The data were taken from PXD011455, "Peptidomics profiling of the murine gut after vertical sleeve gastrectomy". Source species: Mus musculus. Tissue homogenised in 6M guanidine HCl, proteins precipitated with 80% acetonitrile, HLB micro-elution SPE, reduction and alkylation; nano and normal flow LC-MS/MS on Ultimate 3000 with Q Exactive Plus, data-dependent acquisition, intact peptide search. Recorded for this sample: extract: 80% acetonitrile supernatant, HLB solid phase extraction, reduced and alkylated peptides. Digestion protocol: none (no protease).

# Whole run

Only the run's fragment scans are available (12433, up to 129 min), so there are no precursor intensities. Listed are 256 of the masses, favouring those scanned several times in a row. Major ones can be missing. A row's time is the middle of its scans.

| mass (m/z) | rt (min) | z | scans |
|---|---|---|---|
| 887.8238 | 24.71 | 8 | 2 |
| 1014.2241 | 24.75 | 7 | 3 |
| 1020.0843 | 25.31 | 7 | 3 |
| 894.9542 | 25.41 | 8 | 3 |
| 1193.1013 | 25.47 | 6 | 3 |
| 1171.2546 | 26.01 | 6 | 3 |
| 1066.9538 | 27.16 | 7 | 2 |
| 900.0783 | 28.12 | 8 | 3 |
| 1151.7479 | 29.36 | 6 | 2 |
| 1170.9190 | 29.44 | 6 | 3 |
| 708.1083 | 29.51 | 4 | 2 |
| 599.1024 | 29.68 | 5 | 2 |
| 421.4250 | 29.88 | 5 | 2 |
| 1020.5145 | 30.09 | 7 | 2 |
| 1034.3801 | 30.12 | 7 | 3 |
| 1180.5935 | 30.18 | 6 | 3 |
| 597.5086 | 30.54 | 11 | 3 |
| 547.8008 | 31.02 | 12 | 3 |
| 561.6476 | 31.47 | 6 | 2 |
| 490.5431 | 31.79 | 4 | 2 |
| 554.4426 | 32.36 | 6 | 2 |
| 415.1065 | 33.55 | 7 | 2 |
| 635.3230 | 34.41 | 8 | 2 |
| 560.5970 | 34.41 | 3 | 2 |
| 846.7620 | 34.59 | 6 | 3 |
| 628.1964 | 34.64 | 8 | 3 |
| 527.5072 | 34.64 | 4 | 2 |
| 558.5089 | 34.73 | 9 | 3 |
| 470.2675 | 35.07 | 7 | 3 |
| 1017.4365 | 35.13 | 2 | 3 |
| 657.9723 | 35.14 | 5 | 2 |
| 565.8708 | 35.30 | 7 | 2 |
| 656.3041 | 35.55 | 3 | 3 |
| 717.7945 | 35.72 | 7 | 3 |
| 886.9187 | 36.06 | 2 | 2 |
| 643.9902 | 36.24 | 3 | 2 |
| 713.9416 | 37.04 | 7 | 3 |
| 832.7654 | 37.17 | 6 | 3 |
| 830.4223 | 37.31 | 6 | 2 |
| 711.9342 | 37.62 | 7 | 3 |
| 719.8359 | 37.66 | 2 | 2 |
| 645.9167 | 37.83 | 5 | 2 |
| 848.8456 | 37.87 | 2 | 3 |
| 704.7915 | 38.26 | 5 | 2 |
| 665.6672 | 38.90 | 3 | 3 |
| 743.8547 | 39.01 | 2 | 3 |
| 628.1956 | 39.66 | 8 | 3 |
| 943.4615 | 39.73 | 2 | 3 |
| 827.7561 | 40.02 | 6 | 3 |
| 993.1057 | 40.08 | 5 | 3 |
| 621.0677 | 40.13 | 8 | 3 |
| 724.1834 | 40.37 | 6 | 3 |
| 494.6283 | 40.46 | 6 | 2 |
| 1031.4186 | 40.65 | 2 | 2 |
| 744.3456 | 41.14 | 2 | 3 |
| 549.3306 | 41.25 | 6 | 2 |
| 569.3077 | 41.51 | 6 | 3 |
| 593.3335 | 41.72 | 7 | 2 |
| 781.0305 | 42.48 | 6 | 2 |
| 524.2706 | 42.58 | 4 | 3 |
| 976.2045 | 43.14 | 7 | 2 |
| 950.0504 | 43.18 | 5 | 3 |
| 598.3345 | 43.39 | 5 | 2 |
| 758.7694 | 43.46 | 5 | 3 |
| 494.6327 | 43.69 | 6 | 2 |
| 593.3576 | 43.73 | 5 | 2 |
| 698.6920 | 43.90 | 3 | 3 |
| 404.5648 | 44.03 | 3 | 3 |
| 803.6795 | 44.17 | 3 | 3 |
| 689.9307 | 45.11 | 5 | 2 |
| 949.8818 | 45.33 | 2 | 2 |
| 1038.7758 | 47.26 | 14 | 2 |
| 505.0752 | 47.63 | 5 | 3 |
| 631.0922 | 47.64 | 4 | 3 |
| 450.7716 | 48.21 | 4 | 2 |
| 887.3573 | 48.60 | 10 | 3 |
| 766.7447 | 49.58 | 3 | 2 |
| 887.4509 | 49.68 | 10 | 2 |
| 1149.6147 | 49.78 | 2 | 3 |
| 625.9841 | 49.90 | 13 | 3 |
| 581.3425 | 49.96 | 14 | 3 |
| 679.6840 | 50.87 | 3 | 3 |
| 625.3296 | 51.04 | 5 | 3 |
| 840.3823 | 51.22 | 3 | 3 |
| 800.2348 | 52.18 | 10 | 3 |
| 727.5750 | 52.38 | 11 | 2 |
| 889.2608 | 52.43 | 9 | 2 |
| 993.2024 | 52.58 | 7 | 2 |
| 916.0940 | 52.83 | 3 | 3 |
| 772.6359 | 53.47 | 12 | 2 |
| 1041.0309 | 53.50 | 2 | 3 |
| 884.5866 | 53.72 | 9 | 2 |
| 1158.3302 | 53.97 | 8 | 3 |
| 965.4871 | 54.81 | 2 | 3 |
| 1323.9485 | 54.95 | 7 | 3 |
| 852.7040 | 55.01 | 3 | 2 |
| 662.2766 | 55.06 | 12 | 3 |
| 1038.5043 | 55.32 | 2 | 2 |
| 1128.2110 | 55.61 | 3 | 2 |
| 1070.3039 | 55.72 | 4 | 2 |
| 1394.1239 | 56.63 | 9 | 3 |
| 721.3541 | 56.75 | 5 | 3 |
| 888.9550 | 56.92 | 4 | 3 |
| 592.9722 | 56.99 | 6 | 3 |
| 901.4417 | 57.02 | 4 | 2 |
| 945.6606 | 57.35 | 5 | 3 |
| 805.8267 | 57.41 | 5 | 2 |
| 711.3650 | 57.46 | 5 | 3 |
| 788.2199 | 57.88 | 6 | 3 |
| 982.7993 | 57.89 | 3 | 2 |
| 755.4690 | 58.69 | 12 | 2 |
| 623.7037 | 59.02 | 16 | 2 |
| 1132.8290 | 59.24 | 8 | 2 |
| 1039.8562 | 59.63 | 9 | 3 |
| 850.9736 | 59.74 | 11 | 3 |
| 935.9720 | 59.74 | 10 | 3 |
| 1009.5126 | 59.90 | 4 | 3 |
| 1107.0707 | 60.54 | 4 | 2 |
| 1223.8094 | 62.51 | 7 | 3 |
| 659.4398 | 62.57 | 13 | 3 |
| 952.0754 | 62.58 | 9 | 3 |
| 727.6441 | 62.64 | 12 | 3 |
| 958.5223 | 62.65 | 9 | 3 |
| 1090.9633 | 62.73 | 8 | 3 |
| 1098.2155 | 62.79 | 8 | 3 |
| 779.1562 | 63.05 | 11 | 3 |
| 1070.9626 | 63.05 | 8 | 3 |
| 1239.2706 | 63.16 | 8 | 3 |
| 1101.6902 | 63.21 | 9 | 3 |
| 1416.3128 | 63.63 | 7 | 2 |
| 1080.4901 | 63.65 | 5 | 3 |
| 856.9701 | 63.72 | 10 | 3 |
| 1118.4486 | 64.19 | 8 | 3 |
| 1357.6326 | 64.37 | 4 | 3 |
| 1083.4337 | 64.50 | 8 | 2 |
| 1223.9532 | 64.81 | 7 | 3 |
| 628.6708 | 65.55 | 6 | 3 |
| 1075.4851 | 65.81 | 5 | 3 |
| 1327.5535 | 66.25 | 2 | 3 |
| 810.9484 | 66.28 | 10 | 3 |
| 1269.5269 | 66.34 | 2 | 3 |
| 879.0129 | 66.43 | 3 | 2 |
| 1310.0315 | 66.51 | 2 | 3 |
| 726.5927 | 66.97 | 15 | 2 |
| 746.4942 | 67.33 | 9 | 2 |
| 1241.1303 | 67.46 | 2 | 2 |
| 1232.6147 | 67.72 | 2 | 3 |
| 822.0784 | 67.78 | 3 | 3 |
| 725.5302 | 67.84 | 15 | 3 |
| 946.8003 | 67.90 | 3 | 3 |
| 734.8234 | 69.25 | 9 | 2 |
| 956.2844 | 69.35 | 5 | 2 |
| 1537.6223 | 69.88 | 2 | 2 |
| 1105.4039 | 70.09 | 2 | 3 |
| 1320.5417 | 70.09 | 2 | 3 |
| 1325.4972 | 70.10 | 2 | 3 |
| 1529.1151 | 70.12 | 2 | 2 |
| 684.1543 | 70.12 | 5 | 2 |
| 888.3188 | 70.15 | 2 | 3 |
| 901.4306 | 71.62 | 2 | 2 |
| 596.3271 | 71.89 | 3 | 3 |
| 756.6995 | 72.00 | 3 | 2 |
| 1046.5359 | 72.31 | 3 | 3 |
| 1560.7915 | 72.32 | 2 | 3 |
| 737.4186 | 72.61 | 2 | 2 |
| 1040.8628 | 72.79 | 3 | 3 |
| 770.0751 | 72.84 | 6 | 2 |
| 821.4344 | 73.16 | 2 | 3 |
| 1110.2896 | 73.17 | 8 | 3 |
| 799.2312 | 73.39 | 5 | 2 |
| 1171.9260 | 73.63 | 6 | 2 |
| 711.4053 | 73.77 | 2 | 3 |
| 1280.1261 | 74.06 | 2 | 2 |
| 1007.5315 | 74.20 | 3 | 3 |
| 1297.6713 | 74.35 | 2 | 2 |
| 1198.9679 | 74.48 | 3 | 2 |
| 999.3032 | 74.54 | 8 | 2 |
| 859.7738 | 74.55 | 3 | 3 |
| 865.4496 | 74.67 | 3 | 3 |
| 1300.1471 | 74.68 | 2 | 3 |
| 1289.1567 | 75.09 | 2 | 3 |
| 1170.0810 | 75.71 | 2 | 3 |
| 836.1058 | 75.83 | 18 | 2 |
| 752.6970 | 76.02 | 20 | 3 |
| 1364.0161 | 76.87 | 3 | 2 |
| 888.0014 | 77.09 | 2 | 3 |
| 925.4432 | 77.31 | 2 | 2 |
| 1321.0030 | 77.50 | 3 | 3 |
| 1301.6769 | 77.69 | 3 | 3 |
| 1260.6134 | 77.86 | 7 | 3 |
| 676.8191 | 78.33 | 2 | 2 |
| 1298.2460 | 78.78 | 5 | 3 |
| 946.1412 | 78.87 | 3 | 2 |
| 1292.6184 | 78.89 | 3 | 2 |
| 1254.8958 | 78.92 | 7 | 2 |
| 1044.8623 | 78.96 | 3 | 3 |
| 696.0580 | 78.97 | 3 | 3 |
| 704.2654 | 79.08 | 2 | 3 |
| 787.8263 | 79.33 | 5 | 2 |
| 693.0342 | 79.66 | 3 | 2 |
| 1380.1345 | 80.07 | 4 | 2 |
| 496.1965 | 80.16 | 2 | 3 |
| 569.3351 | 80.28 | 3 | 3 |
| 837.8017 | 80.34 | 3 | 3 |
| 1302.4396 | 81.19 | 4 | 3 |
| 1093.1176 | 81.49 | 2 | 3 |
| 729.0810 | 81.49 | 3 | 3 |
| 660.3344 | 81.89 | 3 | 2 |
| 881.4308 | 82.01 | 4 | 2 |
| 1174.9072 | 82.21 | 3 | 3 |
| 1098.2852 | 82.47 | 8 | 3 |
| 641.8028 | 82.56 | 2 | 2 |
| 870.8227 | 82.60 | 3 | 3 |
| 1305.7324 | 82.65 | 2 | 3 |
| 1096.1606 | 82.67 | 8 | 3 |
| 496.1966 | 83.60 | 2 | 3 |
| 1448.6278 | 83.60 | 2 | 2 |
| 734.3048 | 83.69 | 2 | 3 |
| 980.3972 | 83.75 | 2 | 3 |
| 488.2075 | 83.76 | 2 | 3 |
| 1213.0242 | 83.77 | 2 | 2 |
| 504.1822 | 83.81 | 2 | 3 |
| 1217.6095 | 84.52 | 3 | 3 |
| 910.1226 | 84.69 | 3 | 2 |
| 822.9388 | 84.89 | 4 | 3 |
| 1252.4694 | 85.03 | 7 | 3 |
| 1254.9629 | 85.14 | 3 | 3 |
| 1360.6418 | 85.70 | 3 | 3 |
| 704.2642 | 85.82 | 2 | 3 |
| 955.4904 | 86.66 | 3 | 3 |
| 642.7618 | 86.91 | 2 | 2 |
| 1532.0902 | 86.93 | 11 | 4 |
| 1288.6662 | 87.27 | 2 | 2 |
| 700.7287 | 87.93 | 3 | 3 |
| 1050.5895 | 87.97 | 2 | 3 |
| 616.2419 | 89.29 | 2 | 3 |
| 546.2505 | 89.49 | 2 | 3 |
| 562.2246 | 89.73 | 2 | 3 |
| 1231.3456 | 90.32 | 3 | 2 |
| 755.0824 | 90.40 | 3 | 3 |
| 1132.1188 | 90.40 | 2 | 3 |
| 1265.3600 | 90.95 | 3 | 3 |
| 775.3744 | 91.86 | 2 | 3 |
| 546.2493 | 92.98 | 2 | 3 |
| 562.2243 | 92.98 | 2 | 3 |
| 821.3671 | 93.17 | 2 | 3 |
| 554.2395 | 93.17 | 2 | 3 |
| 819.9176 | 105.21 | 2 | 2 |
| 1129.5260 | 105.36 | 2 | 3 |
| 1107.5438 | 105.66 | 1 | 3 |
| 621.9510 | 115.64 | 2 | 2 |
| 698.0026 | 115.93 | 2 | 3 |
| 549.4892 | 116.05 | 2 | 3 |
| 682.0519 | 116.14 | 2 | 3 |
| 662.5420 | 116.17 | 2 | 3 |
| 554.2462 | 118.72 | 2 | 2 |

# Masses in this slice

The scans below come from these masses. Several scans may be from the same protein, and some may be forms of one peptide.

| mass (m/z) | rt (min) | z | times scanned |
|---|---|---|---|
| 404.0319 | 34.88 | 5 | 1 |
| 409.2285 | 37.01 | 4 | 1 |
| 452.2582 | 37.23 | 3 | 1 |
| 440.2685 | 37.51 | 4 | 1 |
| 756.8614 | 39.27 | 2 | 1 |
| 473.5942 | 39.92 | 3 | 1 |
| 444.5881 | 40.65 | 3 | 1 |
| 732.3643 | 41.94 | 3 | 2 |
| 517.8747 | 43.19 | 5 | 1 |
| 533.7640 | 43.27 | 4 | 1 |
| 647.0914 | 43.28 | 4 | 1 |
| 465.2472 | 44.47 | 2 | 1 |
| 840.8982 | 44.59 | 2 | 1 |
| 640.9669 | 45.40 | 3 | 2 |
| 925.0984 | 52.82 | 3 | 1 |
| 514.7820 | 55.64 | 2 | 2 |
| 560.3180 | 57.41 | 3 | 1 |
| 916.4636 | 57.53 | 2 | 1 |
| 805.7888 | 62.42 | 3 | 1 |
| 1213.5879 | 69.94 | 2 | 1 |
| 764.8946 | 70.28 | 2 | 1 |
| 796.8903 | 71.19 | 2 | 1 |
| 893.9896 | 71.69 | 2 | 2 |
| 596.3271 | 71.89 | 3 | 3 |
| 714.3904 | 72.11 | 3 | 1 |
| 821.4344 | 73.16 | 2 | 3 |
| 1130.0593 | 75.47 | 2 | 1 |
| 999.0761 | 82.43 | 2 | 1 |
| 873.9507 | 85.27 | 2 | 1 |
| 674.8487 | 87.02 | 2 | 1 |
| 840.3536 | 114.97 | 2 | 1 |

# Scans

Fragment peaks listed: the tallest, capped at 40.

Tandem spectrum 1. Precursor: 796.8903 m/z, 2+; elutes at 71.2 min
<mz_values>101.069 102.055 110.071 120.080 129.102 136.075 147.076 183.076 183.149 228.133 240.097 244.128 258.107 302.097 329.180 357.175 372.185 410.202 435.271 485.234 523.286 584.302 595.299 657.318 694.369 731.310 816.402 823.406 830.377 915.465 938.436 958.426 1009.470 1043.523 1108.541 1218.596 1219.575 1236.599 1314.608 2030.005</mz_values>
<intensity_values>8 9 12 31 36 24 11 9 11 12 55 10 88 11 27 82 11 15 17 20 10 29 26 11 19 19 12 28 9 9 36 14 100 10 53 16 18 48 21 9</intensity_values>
Peak annotations:
435.271: y3 +RIF
595.299: y4 +C(+57.02)
694.369: y5 +V
823.406: y6 +E
938.436: y7 +D
1009.470: y8 +A
1108.541: y9 +V
1236.599: y10 +Q
258.107: b3 +(+42.01)-ASG
357.175: b4 +V
485.234: b5 +Q
584.302: b6 +V
1314.608: b12
1218.596: y10-H2O
1219.575: y10-NH3
183.076: b2-H2O
240.097: b3-H2O
329.180: a4
228.133: internal VQ
244.128: internal SGV
372.185: internal SGVQ
102.055: Imm-E
120.080: Imm-F
Peptide matches:
* (+42.01)-ASGVQVADEVC(+57.02)RIF | very high
Source protein: Destrin (Dstn, Q9R0P5)

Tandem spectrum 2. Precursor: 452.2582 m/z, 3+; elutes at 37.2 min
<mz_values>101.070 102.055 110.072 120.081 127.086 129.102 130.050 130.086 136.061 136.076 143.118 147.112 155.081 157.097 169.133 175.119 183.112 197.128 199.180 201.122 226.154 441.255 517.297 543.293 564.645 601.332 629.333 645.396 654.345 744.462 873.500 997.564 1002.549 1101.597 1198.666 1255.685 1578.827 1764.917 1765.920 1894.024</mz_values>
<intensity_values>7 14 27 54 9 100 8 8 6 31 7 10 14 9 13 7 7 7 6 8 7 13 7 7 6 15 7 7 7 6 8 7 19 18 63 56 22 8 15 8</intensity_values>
Peak annotations:
147.112: y1 +K
517.297: y4 +ELQ
645.396: y5 +K
744.462: y6 +V
873.500: y7 +E
1002.549: y8 +E
1198.666: y10 +PV
1255.685: y11 +G
157.097: b2 +VG
130.086: y1-NH3
129.102: a2
226.154: a3
127.086: internal GP-CO
155.081: internal GP
169.133: internal PV-CO
197.128: internal PV
101.070: Imm-Q
102.055: Imm-E
Peptide matches:
* VGPVEEVKELQK | very high
Source protein: Cathepsin D (Ctsd, P18242)

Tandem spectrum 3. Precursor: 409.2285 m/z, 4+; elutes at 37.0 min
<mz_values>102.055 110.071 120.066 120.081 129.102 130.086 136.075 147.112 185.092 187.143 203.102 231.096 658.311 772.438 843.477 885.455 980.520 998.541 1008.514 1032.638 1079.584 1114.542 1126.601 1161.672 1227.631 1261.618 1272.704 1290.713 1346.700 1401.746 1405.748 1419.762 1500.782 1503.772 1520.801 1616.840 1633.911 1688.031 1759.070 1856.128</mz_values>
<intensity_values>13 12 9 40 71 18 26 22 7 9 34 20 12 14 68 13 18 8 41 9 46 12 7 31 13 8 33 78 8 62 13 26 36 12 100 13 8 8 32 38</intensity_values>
Peak annotations:
147.112: y1 +K
1032.638: y8
1161.672: y9 +E
1290.713: y10 +E
1419.762: y11 +E
1520.801: y12 +T
1227.631: b10
129.102: y1-H2O
130.086: y1-NH3
1272.704: y10-H2O
1401.746: y11-H2O
1503.772: y12-NH3
187.143: a2
203.102: internal TE-CO
231.096: internal TE
102.055: Imm-E
120.081: Imm-F
Peptide matches:
* LTEEEKNRLNFLK | very high
Source protein: Alpha-S2-casein (CSN1S2, P02663, Bos taurus), a common contaminant

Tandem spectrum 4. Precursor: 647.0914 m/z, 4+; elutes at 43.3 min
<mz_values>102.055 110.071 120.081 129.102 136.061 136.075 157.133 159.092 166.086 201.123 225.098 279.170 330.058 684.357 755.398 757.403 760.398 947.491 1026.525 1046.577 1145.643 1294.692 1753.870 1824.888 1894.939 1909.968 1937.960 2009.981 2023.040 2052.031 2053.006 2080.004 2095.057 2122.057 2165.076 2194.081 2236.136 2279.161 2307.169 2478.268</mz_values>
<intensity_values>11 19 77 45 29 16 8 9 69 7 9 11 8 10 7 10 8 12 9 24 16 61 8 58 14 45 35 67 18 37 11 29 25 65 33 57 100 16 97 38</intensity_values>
Peak annotations:
166.086: y1 +F
279.170: y2 +I
225.098: b2 +SH
1753.870: b15
1824.888: b16 +A
1937.960: b17 +I
684.357: b18 3+ +L
2236.136: b21 +AGG
2307.169: b22 +A
1909.968: a17
2279.161: a22
110.071: Imm-H
120.081: Imm-F
136.075: Imm-Y
Peptide matches:
* SHQKRAPSFHDKYGNAILAGGAIF | high
Source protein: Cytochrome c oxidase subunit 7B, mitochondrial (Cox7b, P56393)

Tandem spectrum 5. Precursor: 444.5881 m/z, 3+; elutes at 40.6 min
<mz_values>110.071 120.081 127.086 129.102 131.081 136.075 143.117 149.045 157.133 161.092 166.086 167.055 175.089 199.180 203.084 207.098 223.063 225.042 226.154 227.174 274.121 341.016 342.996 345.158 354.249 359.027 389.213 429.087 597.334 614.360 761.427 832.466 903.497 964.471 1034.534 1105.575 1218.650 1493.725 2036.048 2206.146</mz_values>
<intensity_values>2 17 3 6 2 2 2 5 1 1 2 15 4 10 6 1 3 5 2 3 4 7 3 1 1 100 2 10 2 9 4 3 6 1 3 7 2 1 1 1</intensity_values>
Peak annotations:
389.213: y3 +KQN
614.360: y5 +PK
761.427: y6 +F
832.466: y7 +A
903.497: y8 +A
1034.534: y9 +M
1105.575: y10 +A
1218.650: y11 +L
227.174: b2 +LL
597.334: y5-NH3
199.180: a2
274.121: internal AMA
345.158: internal AMAA
354.249: internal PKK
120.081: Imm-F
Peptide matches:
* LLAMAAFPKKQN | very high
Source protein: Cytochrome c oxidase subunit 7A2, mitochondrial (Cox7a2, P48771)

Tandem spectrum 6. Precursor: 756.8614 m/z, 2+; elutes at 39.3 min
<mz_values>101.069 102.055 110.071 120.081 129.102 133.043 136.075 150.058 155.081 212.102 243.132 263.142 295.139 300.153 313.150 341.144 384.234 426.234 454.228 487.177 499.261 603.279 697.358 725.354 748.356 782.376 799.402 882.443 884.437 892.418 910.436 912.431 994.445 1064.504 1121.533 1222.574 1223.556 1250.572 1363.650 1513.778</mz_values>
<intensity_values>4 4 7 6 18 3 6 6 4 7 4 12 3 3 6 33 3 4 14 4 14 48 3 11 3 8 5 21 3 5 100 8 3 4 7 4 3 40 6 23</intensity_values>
Peak annotations:
150.058: y1 +M
263.142: y2 +L
603.279: y6
384.234: b3 +LNR
499.261: b4 +D
725.354: b6 +PE
782.376: b7 +G
910.436: b8 +Q
1064.504: b10 +PG
1121.533: b11 +G
1250.572: b12 +E
1363.650: b13 +L
892.418: b8-H2O
697.358: a6
882.443: a8
1222.574: a12
155.081: internal PG
212.102: internal PGG
243.132: internal EL
300.153: internal GEL
341.144: internal PGGE
454.228: internal PGGEL
101.069: Imm-Q
102.055: Imm-E
Peptide matches:
* LNRDPEGQPGGELM | very high
Source protein: Cathepsin D (Ctsd, P18242)

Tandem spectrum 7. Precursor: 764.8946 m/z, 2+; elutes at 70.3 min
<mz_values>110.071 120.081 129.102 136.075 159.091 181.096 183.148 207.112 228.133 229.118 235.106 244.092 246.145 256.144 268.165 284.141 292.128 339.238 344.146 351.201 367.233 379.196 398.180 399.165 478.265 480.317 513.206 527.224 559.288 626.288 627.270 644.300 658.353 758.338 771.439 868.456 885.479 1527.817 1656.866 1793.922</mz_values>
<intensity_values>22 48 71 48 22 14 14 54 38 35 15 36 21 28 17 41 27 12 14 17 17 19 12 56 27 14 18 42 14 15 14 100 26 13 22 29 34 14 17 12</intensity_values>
Peak annotations:
246.145: y2 +QV
644.300: y5 +PWD
758.338: y6 +N
292.128: b2 +YQ
559.288: b5 +GPI
658.353: b6 +V
771.439: b7 +L
885.479: b8 +N
228.133: y2-H2O
229.118: y2-NH3
344.146: y3-NH3
626.288: y5-H2O
627.270: y5-NH3
868.456: b8-NH3
268.165: internal GPI
367.233: internal GPIV
398.180: internal NPW
399.165: internal PWD
513.206: internal NPWD
527.224: internal PWDQ
136.075: Imm-Y
159.091: Imm-W
Peptide matches:
* YQGPIVLNPWDQV | very high
Source protein: Alpha-S2-casein (CSN1S2, P02663, Bos taurus), a common contaminant

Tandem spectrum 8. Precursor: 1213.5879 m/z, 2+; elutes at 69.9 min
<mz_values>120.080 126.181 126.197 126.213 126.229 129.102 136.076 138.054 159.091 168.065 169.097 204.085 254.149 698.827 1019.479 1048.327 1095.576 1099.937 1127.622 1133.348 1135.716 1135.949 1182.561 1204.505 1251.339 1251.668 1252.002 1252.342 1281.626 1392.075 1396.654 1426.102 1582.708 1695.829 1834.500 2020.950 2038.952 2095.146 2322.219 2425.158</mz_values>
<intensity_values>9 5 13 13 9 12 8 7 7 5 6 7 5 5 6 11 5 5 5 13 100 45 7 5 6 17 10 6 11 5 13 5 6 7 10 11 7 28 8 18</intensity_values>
Peak annotations:
254.149: b3 +PGV
1019.479: b9
1182.561: b10 +Y
1281.626: b11 +V
1396.654: b12 +D
698.827: b12 2+
1582.708: b13 +W
1695.829: b14 +I
2038.952: b17 +QNT
2020.950: b17-H2O
136.076: Imm-Y
159.091: Imm-W
Peptide matches:
* PGVYTKVC(+57.02)NYVDWIQNTIAAN | high
Source protein: Trypsin-4 (Try4, Q9R0T7)

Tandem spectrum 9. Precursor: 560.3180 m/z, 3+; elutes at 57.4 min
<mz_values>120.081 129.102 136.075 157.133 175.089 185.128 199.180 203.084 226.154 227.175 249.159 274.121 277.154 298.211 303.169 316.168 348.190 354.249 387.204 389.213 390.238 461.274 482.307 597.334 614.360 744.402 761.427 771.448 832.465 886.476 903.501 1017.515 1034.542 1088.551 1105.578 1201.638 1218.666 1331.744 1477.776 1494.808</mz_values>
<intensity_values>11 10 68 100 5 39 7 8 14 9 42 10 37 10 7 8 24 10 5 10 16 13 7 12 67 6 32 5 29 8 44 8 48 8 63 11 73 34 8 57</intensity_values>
Against scan 5, the neutral mass is about 347.19 Da heavier. The peaks in common include that scan's y3, y5, y6, y7, y8, y9, y10 and y11.
Peak annotations:
389.213: y3 +KQN
614.360: y5 +PK
761.427: y6 +F
832.465: y7 +A
903.501: y8 +A
1034.542: y9 +M
1105.578: y10 +A
1218.666: y11 +L
1331.744: y12 +L
1494.808: y13 +Y
185.128: b2 +AI
348.190: b3 +Y
461.274: b4 +L
597.334: y5-NH3
744.402: y6-NH3
886.476: y8-NH3
1017.515: y9-NH3
1088.551: y10-NH3
1201.638: y11-NH3
1477.776: y13-NH3
157.133: a2
175.089: internal AM-CO
199.180: internal LL-CO
203.084: internal AM
226.154: internal PK
227.175: internal LL
249.159: internal IY-CO
274.121: internal AMA
277.154: internal IY
298.211: internal LLA
316.168: internal LAM
354.249: internal PKK
387.204: internal LAMA
390.238: internal IYL
482.307: internal PKKQ
120.081: Imm-F
136.075: Imm-Y
Peptide matches:
* AIYLLAMAAFPKKQN | very high
Source protein: Cytochrome c oxidase subunit 7A2, mitochondrial (Cox7a2, P48771)

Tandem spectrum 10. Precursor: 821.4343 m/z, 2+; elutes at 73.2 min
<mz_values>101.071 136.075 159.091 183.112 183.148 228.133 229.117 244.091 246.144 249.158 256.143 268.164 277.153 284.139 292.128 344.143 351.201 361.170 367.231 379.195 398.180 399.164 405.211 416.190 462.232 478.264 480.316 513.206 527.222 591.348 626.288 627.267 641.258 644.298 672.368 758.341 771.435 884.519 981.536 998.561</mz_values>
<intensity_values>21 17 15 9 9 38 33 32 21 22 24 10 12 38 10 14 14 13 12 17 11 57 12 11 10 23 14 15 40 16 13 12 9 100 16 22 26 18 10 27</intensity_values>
Against scan 7, the neutral mass is about 113.08 Da heavier. The peaks in common include that scan's y2, y5 and y6. Moved by the same mass: scan 7's b2 to 405.211 (b3 here), b5 to 672.368 (b6 here), b6 to 771.435 (b7 here), b7 to 884.519 (b8 here), b8 to 998.561 (b9 here).
Peak annotations:
246.144: y2 +QV
361.170: y3 +D
644.298: y5 +PW
758.341: y6 +N
277.153: b2 +LY
405.211: b3 +Q
462.232: b4 +G
672.368: b6 +PI
771.435: b7 +V
884.519: b8 +L
998.561: b9 +N
228.133: y2-H2O
229.117: y2-NH3
344.143: y3-NH3
626.288: y5-H2O
981.536: b9-NH3
249.158: a2
244.091: internal DQ
256.143: internal PW-CO
268.164: internal GPI
284.139: internal PW
292.128: internal YQ
367.231: internal GPIV
398.180: internal NPW
399.164: internal PWD
513.206: internal NPWD
527.222: internal PWDQ
101.071: Imm-Q
136.075: Imm-Y
159.091: Imm-W
Peptide matches:
* LYQGPIVLNPWDQV | very high
Source protein: Alpha-S2-casein (CSN1S2, P02663, Bos taurus), a common contaminant

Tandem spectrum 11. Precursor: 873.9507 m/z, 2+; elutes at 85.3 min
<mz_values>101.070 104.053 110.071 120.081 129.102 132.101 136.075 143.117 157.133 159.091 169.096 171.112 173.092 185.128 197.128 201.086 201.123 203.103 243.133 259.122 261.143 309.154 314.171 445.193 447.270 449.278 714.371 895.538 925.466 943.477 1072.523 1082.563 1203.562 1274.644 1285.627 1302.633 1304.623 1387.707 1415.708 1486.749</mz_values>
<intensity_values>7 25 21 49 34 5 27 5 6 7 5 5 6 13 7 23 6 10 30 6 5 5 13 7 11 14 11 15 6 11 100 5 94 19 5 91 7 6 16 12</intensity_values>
Peak annotations:
132.101: y1 +L
261.143: y2 +E
445.193: b4
714.371: b6 +IR
943.477: b9 +GTA
1072.523: b10 +E
1203.562: b11 +M
1302.633: b12 +V
1415.708: b13 +L
1486.749: b14 +A
243.133: y2-H2O
314.171: y3-H2O
925.466: b9-H2O
157.133: internal LA-CO
173.092: internal TA
185.128: internal LA
201.086: internal AE
104.053: Imm-M
Peptide matches:
* (+42.01)-SSEVIRGTAEMVLAEL | very high
Source protein: Asparagine--tRNA ligase, cytoplasmic (Nars1, Q8BP47)

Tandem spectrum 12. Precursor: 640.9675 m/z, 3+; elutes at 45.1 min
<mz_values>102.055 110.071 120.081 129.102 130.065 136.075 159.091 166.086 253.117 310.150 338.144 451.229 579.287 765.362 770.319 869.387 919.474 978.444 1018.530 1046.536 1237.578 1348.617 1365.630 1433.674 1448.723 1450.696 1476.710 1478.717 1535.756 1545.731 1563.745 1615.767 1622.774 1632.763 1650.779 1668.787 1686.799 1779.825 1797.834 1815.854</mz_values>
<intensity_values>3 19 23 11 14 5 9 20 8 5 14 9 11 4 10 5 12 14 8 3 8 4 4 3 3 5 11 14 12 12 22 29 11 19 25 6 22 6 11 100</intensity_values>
Peak annotations: none made
Peptide matches: not identified

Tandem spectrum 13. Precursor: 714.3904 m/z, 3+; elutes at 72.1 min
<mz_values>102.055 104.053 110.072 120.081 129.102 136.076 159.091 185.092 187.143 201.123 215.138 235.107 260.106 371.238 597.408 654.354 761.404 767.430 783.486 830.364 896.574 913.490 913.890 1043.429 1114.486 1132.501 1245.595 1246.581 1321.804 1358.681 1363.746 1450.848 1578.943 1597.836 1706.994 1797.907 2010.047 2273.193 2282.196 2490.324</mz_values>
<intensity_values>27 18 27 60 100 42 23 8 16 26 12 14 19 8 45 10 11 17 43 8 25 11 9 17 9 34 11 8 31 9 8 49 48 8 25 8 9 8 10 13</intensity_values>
Peak annotations:
597.408: y5
783.486: y6 +W
896.574: y7 +L
1132.501: b11
1245.595: b12 +L
1358.681: b13 +L
1797.907: b16 +WPR
2010.047: b18 +VL
1114.486: b11-H2O
102.055: a1
215.138: a2
159.091: Imm-W
Peptide matches:
* (+42.01)-SLC(+57.02)ERAASGSALLWPRVLL | high
Source protein: Isoamyl acetate-hydrolyzing esterase 1 homolog (Iah1, Q9DB29)

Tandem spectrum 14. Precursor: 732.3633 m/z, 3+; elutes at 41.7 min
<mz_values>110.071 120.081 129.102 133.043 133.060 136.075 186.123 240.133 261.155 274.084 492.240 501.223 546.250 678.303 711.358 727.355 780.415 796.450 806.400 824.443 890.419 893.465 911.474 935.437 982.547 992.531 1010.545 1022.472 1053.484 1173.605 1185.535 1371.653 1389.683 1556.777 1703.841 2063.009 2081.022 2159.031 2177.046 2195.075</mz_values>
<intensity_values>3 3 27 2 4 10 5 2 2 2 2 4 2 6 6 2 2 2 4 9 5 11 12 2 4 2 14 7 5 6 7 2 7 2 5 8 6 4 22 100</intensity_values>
Peak annotations:
133.060: y1 +N
261.155: y2 +K
492.240: y5 +SSG
678.303: y7 +GE
806.400: y8 +K
935.437: y9 +E
1022.472: y10 +S
1185.535: y11 +Y
274.084: b2 +(+42.01)-AC(+57.02)
501.223: b4 +AR
711.358: b6 +PL
824.443: b7 +I
911.474: b8 +S
1010.545: b9 +V
1173.605: b10 +Y
1389.683: b12 +SE
1703.841: b15 +KGE
2063.009: b19
893.465: b8-H2O
992.531: b9-H2O
1556.777: b14-H2O
796.450: a7
982.547: a9
2195.075: parent
186.123: internal KG
133.043: Imm-C(cam)
136.075: Imm-Y
Peptide matches:
* (+42.01)-AC(+57.02)ARPLISVYSEKGESSGKN | very high
Source protein: Large ribosomal subunit protein uL4 (Rpl4, Q9D8E6)

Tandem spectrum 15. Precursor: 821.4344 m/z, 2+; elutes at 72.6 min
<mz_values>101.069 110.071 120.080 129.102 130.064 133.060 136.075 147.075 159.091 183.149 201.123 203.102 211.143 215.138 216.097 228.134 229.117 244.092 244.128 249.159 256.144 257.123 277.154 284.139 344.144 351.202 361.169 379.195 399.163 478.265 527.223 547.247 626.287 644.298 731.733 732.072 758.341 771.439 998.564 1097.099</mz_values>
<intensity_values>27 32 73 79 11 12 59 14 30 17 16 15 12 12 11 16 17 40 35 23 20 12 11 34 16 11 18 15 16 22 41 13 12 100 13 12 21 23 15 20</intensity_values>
The same precursor as scan 10. Shared peaks include scan 10's b2, b7, b9, y3, y5 and y6.
Peak annotations:
361.169: y3 +DQV
547.247: y4 +W
644.298: y5 +P
758.341: y6 +N
277.154: b2 +LY
771.439: b7
998.564: b9 +LN
228.134: y2-H2O
229.117: y2-NH3
344.144: y3-NH3
626.287: y5-H2O
249.159: a2
399.163: internal PWD
527.223: internal PWDQ
101.069: Imm-Q
136.075: Imm-Y
159.091: Imm-W
Peptide matches:
* LYQGPIVLNPWDQV | high
Source protein: Alpha-S2-casein (CSN1S2, P02663, Bos taurus), a common contaminant

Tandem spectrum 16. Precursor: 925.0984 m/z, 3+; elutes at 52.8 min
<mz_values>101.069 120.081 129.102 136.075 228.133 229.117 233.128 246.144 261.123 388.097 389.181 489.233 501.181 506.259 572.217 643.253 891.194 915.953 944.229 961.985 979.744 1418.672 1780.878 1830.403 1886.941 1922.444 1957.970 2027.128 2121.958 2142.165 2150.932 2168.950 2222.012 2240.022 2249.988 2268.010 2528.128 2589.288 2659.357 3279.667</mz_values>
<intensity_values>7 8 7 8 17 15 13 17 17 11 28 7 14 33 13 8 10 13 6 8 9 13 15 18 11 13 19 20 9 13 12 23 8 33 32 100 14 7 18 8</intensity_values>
Peak annotations:
246.144: y2 +QV
506.259: y4 +PY
2168.950: b19
2268.010: b20 +V
2528.128: b22 +PY
228.133: y2-H2O
229.117: y2-NH3
489.233: y4-NH3
2150.932: b19-H2O
2249.988: b20-H2O
2240.022: a20
233.128: internal PY-CO
261.123: internal PY
389.181: internal PYQ
101.069: Imm-Q
120.081: Imm-F
136.075: Imm-Y
Peptide matches:
* FPVDDDDKIVGGYTC(+57.02)RENSVPYQV | low
Source protein: Trypsin-4 (Try4, Q9R0T7), if the peptide is right

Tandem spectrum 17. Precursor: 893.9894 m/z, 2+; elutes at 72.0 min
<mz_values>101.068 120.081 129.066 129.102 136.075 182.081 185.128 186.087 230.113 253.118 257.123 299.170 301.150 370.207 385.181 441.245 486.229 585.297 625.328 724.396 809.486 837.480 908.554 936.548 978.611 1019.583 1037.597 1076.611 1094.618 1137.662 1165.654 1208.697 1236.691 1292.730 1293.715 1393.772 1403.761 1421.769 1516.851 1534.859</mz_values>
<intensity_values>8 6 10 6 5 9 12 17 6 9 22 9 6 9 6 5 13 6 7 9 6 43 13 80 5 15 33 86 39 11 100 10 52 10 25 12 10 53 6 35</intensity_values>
Peak annotations:
182.081: y1 +Y
253.118: y2 +A
625.328: b5
724.396: b6 +V
837.480: b7 +L
936.548: b8 +V
1037.597: b9 +T
1094.618: b10 +G
1165.654: b11 +A
1236.691: b12 +A
1293.715: b13 +G
1421.769: b14 +Q
1534.859: b15 +I
1019.583: b9-H2O
1076.611: b10-H2O
1403.761: b14-H2O
1516.851: b15-H2O
809.486: a7
908.554: a8
1137.662: a11
1208.697: a12
1393.772: a14
129.066: internal GA
185.128: internal IA
186.087: internal GQ
230.113: internal TGA
257.123: internal AGQ
299.170: internal GQI
301.150: internal TGAA
370.207: internal AGQI
136.075: Imm-Y
Peptide matches:
* (+42.01)-SEPIRVLVTGAAGQIAY | very high
Source protein: Malate dehydrogenase, cytoplasmic (Mdh1, P14152)

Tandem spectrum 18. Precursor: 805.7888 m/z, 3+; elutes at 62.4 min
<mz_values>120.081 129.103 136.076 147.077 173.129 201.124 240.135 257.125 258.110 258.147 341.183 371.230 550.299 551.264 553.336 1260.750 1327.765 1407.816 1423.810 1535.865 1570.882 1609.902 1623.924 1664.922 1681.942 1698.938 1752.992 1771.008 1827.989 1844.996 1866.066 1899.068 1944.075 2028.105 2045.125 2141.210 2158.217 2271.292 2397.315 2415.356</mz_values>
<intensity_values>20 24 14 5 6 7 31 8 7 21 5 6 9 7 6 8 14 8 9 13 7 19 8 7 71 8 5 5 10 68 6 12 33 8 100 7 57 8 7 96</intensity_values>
Peak annotations:
147.077: y1 +Q
550.299: y4 +KFQ
1327.765: y10
1681.942: y13 +PKE
1844.996: y14 +Y
1944.075: y15 +V
2045.125: y16 +T
2158.217: y17 +I
2271.292: y18 +I
258.147: b3 +GSI
371.230: b4 +I
1752.992: b15
1866.066: b16 +I
2141.210: b18 +KF
257.125: y2-H2O
258.110: y2-NH3
1664.922: y13-NH3
1827.989: y14-NH3
2028.105: y16-NH3
240.135: b3-H2O
553.336: b6-H2O
2415.356: parent
173.129: internal SI-CO
201.124: internal SI
120.081: Imm-F
136.076: Imm-Y
Peptide matches:
* GSIITVYPKEIRTFFIKFQQ | very high
Source protein: Epididymis-specific alpha-mannosidase (Man2b2, O54782)

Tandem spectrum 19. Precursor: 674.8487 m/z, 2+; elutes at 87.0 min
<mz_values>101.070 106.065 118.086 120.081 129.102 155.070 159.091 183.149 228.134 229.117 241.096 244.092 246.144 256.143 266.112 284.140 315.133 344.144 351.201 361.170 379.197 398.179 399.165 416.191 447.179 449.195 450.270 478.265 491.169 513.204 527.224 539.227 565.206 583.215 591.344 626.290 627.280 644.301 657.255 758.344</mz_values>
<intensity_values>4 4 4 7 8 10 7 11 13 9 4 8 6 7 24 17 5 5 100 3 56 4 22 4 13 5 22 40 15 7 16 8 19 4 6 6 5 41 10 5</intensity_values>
Compared with scan 7, this peptide measures about 180.09 Da lighter. Shared peaks include that scan's y2, y5 and y6. Shifted by that mass: scan 7's b5 to 379.197 (b4 here), b6 to 478.265 (b5 here), b7 to 591.344 (b6 here).
Peak annotations:
118.086: y1 +V
246.144: y2 +Q
361.170: y3 +D
644.301: y5 +PW
758.344: y6 +N
266.112: b3 +(-17.03)-QGP
379.197: b4 +I
478.265: b5 +V
591.344: b6 +L
228.134: y2-H2O
229.117: y2-NH3
344.144: y3-NH3
626.290: y5-H2O
627.280: y5-NH3
351.201: a4
450.270: a5
398.179: internal NPW
399.165: internal PWD
513.204: internal NPWD
527.224: internal PWDQ
101.070: Imm-Q
159.091: Imm-W
Peptide matches:
* (-17.03)-QGPIVLNPWDQV | very high
Source protein: Alpha-S2-casein (CSN1S2, P02663, Bos taurus), a common contaminant

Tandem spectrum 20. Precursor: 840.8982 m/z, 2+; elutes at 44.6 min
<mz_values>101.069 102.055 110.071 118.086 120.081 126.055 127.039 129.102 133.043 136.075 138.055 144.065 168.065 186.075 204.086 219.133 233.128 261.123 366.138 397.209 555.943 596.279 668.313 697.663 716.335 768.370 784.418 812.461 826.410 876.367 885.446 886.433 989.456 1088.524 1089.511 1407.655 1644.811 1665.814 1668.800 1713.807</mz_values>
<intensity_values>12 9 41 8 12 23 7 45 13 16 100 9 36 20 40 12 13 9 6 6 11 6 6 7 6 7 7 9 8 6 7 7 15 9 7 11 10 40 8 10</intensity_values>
Peak annotations:
219.133: y2 +SL
1407.655: y14
876.367: b8
989.456: b9 +I
1088.524: b10 +V
102.055: Imm-E
133.043: Imm-C(cam)
Peptide matches:
* LC(+57.02)KGGC(+57.02)EAIVDTGTSL | high
Source protein: Cathepsin D (Ctsd, P18242)

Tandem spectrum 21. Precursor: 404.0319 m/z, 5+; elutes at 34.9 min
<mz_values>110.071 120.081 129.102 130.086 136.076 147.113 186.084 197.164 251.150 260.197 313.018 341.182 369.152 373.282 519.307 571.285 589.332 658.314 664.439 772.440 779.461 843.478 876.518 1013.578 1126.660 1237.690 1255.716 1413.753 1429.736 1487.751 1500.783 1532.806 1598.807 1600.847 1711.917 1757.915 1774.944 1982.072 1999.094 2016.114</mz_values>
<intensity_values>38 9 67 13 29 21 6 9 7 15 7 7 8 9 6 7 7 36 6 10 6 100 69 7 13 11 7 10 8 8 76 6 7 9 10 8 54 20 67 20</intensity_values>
Peak annotations:
147.113: y1 +K
260.197: y2 +L
373.282: y3 +I
664.439: y5 +KY
779.461: y6 +D
876.518: y7 +P
1013.578: y8 +H
1126.660: y9 +L
1255.716: y10 +E
1532.806: y12 +NY
1774.944: y15 +GGK
129.102: y1-H2O
130.086: y1-NH3
1757.915: y15-NH3
2016.114: parent
341.182: internal PDK
110.071: Imm-H
136.076: Imm-Y
Peptide matches:
* KLGGKNYELHPDKYILK | very high
Source protein: Cathepsin D (Ctsd, P18242)

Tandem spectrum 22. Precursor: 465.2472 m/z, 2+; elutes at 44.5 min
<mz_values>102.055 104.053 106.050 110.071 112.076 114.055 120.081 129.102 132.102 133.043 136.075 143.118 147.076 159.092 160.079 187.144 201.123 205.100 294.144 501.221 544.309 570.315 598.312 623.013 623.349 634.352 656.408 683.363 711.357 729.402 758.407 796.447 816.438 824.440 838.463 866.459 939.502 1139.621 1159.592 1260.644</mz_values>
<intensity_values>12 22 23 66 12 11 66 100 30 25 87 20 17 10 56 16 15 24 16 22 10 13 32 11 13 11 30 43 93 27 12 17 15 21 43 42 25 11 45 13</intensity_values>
Compared with scan 14, this peptide measures about 1265.59 Da lighter. The peaks in common include scan 14's b4, b6 and b7.
Peak annotations:
106.050: y1 +S
656.408: y6
816.438: y7 +C(+57.02)
114.055: b1 +(+42.01)-A
501.221: b4 +C(+57.02)AR
711.357: b6 +PL
824.440: b7 +I
201.123: y2-H2O
683.363: a6
796.447: a7
133.043: Imm-C(cam)
Peptide matches:
* (+42.01)-AC(+57.02)ARPLIS | high
Source protein: Large ribosomal subunit protein uL4 (Rpl4, Q9D8E6)

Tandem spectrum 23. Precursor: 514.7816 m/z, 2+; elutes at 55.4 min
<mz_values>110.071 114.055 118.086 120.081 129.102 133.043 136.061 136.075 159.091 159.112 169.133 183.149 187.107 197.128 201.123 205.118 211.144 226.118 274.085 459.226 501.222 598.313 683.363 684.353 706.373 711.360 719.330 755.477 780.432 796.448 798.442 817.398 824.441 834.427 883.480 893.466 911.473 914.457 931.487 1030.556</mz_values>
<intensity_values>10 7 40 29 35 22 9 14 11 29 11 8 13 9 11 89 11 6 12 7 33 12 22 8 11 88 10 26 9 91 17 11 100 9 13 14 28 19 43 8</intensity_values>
Relative to scan 22, the neutral mass is about 99.07 Da heavier. Shared peaks include scan 22's b1, b4, b6 and b7. Shifted by that mass: scan 22's y1 to 205.118 (y2 here), y6 to 755.477 (y7 here).
Peak annotations:
118.086: y1 +V
205.118: y2 +S
755.477: y7
114.055: b1 +(+42.01)-A
274.085: b2 +C(+57.02)
501.222: b4 +AR
711.360: b6 +PL
824.441: b7 +I
911.473: b8 +S
187.107: y2-H2O
893.466: b8-H2O
683.363: a6
796.448: a7
883.480: a8
183.149: internal PL-CO
201.123: internal IS
211.144: internal PL
133.043: Imm-C(cam)
Peptide matches:
* (+42.01)-AC(+57.02)ARPLISV | high
Source protein: Large ribosomal subunit protein uL4 (Rpl4, Q9D8E6)

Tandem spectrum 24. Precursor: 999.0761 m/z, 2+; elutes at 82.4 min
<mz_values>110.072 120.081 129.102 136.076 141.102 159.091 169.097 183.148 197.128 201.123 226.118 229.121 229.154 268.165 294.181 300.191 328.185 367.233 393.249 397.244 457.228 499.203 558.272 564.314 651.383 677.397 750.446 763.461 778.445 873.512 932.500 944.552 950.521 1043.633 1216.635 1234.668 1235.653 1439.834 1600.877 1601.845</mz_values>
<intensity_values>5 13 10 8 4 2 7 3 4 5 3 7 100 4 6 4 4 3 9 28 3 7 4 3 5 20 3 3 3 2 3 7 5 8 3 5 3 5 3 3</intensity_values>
Peak annotations:
229.154: y2 +PL
300.191: y3 +A
397.244: y4 +P
763.461: y8
1439.834: y15
229.121: b2 +DL
328.185: b3 +V
457.228: b4 +E
558.272: b5 +T
950.521: b9
1234.668: b12 +GNL
1600.877: b16
932.500: b9-H2O
1216.635: b12-H2O
201.123: a2
141.102: internal PA-CO
169.097: internal PA
197.128: internal PV
268.165: internal PVA
294.181: internal PPV
367.233: internal PVAV
393.249: internal PPVV
564.314: internal PPVVGN
Peptide matches:
* DLVETPPVVGNLPVAVPAPL | high
Source protein: BPI fold containing family B, member 9B (Bpifb9b, A2AJD1)

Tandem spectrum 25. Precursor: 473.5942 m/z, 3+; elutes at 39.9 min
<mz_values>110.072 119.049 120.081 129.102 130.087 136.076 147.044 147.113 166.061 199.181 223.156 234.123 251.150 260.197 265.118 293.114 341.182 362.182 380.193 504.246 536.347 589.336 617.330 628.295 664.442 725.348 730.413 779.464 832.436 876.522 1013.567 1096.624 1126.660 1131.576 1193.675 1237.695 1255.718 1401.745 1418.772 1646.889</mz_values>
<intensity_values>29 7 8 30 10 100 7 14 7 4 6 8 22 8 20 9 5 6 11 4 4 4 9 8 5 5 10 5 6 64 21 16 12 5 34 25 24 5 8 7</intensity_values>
Against scan 21, the neutral mass is about 597.36 Da lighter. The peaks in common include scan 21's y1, y2, y5, y6, y7, y8, y9 and y10.
Peak annotations:
147.113: y1 +K
260.197: y2 +L
536.347: y4 +YI
664.442: y5 +K
779.464: y6 +D
876.522: y7 +P
1013.567: y8 +H
1126.660: y9 +L
1255.718: y10 +E
293.114: b2 +YE
129.102: y1-H2O
130.087: y1-NH3
1237.695: y10-H2O
265.118: a2
1418.772: parent
223.156: internal LH-CO
251.150: internal LH
341.182: internal PDK
362.182: internal ELH-H2O
380.193: internal ELH
504.246: internal PDKY
617.330: internal PDKYI
730.413: internal PDKYIL
110.072: Imm-H
136.076: Imm-Y
Peptide matches:
* YELHPDKYILK | very high
Source protein: Cathepsin D (Ctsd, P18242)

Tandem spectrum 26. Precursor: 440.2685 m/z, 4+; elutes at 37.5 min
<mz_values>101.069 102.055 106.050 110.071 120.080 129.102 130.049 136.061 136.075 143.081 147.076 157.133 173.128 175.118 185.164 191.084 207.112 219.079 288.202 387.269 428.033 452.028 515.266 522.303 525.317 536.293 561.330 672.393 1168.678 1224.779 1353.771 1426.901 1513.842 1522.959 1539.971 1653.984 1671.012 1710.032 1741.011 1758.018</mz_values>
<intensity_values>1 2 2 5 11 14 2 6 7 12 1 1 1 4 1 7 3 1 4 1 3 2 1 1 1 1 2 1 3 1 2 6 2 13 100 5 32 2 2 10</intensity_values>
Peak annotations:
175.118: y1 +R
288.202: y2 +L
387.269: y3 +V
561.330: y5 +SS
1426.901: y12
1539.971: y13 +L
1671.012: y14 +M
219.079: b2 +SM
1522.959: y13-NH3
1653.984: y14-NH3
1353.771: b12-H2O
191.084: a2
101.069: Imm-Q
Peptide matches:
* SMLRLQKRLASSVLR | very high
Source protein: Large ribosomal subunit protein eL19 (Rpl19, P84099)

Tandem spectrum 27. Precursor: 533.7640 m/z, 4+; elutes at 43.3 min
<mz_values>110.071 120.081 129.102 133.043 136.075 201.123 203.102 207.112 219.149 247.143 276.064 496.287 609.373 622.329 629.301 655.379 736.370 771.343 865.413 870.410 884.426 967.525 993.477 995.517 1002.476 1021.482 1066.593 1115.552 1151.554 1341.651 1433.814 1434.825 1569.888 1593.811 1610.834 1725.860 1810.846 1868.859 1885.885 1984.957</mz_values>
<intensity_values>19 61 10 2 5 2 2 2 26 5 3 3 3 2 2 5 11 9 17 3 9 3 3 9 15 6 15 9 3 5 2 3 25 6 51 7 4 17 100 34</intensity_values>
Peak annotations:
622.329: y5
736.370: y6 +N
865.413: y7 +E
1002.476: y8 +H
1115.552: y9 +I
1341.651: y11 +PE
1610.834: y13 +IR
1725.860: y14 +D
1885.885: y15 +C(+57.02)
629.301: y15 3+
1984.957: y16 +V
247.143: b2 +FV
1593.811: y13-NH3
1868.859: y15-NH3
219.149: a2
276.064: internal C(+57.02)D
496.287: internal IRPE
110.071: Imm-H
120.081: Imm-F
133.043: Imm-C(cam)
136.075: Imm-Y
Peptide matches:
* FVC(+57.02)DIRPEIHENYRING | very high
Source protein: V-type proton ATPase subunit G 1 (Atp6v1g1, Q9CR51)

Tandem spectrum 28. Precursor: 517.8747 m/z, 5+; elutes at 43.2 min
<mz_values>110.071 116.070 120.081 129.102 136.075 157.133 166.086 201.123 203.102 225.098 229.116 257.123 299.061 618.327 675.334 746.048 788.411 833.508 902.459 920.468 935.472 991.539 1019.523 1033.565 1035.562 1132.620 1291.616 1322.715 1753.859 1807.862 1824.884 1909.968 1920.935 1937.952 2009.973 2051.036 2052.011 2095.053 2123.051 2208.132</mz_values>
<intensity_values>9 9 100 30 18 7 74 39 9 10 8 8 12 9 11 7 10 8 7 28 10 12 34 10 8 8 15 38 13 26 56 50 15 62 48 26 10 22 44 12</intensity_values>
The same neutral mass as scan 4, at another charge and at about the same time. The peaks in common include that scan's b2, b15, b16, b17 and y1.
Peak annotations:
166.086: y1 +F
225.098: b2 +SH
1291.616: b11
1753.859: b15
1824.884: b16 +A
1937.952: b17 +I
2051.036: b18 +L
746.048: b21 3+ +AGG
788.411: b7-NH3
1807.862: b16-NH3
1920.935: b17-NH3
1909.968: a17
257.123: internal AGGA
110.071: Imm-H
120.081: Imm-F
136.075: Imm-Y
Peptide matches:
* SHQKRAPSFHDKYGNAILAGGAIF | high
Source protein: Cytochrome c oxidase subunit 7B, mitochondrial (Cox7b, P56393)

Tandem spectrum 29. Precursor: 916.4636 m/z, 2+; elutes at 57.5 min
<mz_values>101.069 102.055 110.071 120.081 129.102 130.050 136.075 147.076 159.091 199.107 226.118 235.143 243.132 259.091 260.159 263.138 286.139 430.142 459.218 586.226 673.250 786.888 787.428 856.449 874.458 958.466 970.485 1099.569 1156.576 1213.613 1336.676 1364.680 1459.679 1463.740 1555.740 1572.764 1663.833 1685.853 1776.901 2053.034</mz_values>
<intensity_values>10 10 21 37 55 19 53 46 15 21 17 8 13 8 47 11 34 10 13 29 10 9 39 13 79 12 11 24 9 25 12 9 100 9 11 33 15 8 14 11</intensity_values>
Peak annotations:
147.076: y1 +Q
260.159: y2 +L
958.466: y8
787.428: b7
874.458: b8 +S
1099.569: b10 +PQ
1213.613: b11 +N
1459.679: b13 +MD
1572.764: b14 +I
786.888: b14 2+
1685.853: b15 +L
130.050: y1-NH3
243.132: y2-NH3
856.449: b8-H2O
1555.740: b14-NH3
226.118: internal PQ
586.226: internal PQNMD
Peptide matches:
* STDLRTISPQNMDILQ | high
Source protein: Alpha-N-acetylgalactosaminidase (Naga, Q9QWR8)

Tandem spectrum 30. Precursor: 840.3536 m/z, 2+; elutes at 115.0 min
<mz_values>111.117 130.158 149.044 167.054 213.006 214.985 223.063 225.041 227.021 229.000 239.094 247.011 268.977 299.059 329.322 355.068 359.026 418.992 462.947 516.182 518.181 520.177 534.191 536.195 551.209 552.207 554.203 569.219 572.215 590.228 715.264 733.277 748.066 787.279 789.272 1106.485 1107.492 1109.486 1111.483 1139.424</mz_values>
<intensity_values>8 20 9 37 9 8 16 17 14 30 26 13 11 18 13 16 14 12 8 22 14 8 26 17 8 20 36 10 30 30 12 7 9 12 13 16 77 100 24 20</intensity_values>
Peak annotations: none made
Peptide matches: not identified

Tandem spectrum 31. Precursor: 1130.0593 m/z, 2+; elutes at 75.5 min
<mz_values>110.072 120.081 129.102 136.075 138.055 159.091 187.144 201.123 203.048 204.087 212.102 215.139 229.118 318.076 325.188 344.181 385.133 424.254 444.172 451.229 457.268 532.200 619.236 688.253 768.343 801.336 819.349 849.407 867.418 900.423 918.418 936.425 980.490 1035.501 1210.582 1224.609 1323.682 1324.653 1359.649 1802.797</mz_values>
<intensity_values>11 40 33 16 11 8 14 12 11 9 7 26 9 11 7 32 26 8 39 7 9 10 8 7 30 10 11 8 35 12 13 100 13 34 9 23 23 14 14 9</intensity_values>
Peak annotations:
936.425: y9
1035.501: y10 +V
215.139: b2 +TL
344.181: b3 +E
457.268: b4 +I
900.423: b9
1224.609: b12 +PNI
1323.682: b13 +V
918.418: y9-H2O
187.144: a2
201.123: internal SL
212.102: internal PN
325.188: internal PNI
385.133: internal PDGD
424.254: internal PNIV
444.172: internal PGSSD
532.200: internal PDGDF
619.236: internal PDGDFS
120.081: Imm-F
Peptide matches:
* TLEIPGSSDPNIVPDGDFSSLV | high
Source protein: Complement C4-B (C4b, P01029)

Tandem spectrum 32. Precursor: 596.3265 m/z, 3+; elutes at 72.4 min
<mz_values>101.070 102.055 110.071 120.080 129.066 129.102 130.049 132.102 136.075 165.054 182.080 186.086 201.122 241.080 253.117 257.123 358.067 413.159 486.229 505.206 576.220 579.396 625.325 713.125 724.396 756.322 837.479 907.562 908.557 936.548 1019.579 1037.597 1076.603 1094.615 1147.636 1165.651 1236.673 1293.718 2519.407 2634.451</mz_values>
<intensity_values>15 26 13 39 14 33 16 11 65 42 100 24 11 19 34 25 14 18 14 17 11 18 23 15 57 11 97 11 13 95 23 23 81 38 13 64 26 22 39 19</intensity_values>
Same neutral mass as scan 17, in a different charge state and at about the same time. Shared peaks include that scan's b7, b8, b9, b10, b11, b13, y1 and y2.
Peak annotations:
182.080: y1 +Y
253.117: y2 +A
130.049: b1 +(+42.01)-S
625.325: b5
724.396: b6 +V
837.479: b7 +L
936.548: b8 +V
1037.597: b9 +T
1094.615: b10 +G
1165.651: b11 +A
1293.718: b13 +AG
241.080: b2-H2O
1019.579: b9-H2O
1076.603: b10-H2O
1147.636: b11-H2O
102.055: a1
908.557: a8
129.066: internal GA
186.086: internal GQ
201.122: internal VT
257.123: internal AGQ
579.396: internal PIRVL
101.070: Imm-Q
136.075: Imm-Y
Peptide matches:
* (+42.01)-SEPIRVLVTGAAGQIAY | very high
Source protein: Malate dehydrogenase, cytoplasmic (Mdh1, P14152)

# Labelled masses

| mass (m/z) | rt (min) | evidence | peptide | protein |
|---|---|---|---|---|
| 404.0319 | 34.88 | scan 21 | KLGGKNYELHPDKYILK | Ctsd |
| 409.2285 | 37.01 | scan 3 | LTEEEKNRLNFLK | CSN1S2 of Bos taurus, a contaminant |
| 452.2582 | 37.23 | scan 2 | VGPVEEVKELQK | Ctsd |
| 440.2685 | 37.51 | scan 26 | SMLRLQKRLASSVLR | Rpl19 |
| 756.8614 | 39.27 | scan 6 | LNRDPEGQPGGELM | Ctsd |
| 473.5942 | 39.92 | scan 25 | YELHPDKYILK | Ctsd |
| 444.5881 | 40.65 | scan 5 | LLAMAAFPKKQN | Cox7a2 |
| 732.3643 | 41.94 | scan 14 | (+42.01)-AC(+57.02)ARPLISVYSEKGESSGKN | Rpl4 |
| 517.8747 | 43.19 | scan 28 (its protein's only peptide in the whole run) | SHQKRAPSFHDKYGNAILAGGAIF | Cox7b (rests on one peptide) |
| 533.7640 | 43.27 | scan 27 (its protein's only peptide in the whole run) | FVC(+57.02)DIRPEIHENYRING | Atp6v1g1 (rests on one peptide) |
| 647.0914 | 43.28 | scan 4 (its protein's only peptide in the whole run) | SHQKRAPSFHDKYGNAILAGGAIF | Cox7b (rests on one peptide) |
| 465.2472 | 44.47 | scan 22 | (+42.01)-AC(+57.02)ARPLIS | Rpl4 |
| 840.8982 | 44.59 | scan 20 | LC(+57.02)KGGC(+57.02)EAIVDTGTSL | Ctsd |
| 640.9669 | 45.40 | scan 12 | not assigned | - |
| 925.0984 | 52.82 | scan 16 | FPVDDDDKIVGGYTC(+57.02)RENSVPYQV (uncertain) | Try4, if the peptide is right |
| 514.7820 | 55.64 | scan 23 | (+42.01)-AC(+57.02)ARPLISV | Rpl4 |
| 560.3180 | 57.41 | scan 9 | AIYLLAMAAFPKKQN | Cox7a2 |
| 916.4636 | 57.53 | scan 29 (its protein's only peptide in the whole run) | STDLRTISPQNMDILQ | Naga (rests on one peptide) |
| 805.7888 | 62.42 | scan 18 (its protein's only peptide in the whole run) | GSIITVYPKEIRTFFIKFQQ | Man2b2 (rests on one peptide) |
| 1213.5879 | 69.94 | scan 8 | PGVYTKVC(+57.02)NYVDWIQNTIAAN | Try4 |
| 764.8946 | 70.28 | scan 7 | YQGPIVLNPWDQV | CSN1S2 of Bos taurus, a contaminant |
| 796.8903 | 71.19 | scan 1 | (+42.01)-ASGVQVADEVC(+57.02)RIF | Dstn |
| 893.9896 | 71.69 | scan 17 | (+42.01)-SEPIRVLVTGAAGQIAY | Mdh1 |
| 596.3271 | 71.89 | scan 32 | (+42.01)-SEPIRVLVTGAAGQIAY | Mdh1 |
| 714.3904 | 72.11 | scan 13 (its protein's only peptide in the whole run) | (+42.01)-SLC(+57.02)ERAASGSALLWPRVLL | Iah1 (rests on one peptide) |
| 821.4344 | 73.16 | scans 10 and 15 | LYQGPIVLNPWDQV | CSN1S2 of Bos taurus, a contaminant |
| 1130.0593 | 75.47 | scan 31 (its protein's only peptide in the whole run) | TLEIPGSSDPNIVPDGDFSSLV | C4b (rests on one peptide) |
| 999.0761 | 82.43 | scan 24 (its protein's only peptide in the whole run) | DLVETPPVVGNLPVAVPAPL | Bpifb9b (rests on one peptide) |
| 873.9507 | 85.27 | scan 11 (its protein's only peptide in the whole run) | (+42.01)-SSEVIRGTAEMVLAEL | Nars1 (rests on one peptide) |
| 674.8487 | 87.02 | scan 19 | (-17.03)-QGPIVLNPWDQV | CSN1S2 of Bos taurus, a contaminant |
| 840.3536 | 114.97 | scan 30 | not assigned | - |

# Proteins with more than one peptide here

- Scans 2, 6, 20, 21 and 25: 5 peptides of Cathepsin D (Ctsd, P18242). These scans cover residues 231-244, 283-298, 300-311 and 339-355 of its 410 residues.
- Scans 3, 7, 10, 15 and 19: 4 peptides of Alpha-S2-casein (CSN1S2, P02663, Bos taurus), a common contaminant. These scans cover residues 114-127 and 168-180 of its 222 residues.
- Scans 5 and 9: 2 peptides of Cytochrome c oxidase subunit 7A2, mitochondrial (Cox7a2, P48771). These scans cover residues 69-83 of its 83 residues.
- Scans 14, 22 and 23: 3 peptides of Large ribosomal subunit protein uL4 (Rpl4, Q9D8E6). These scans cover residues 2-21 of its 419 residues.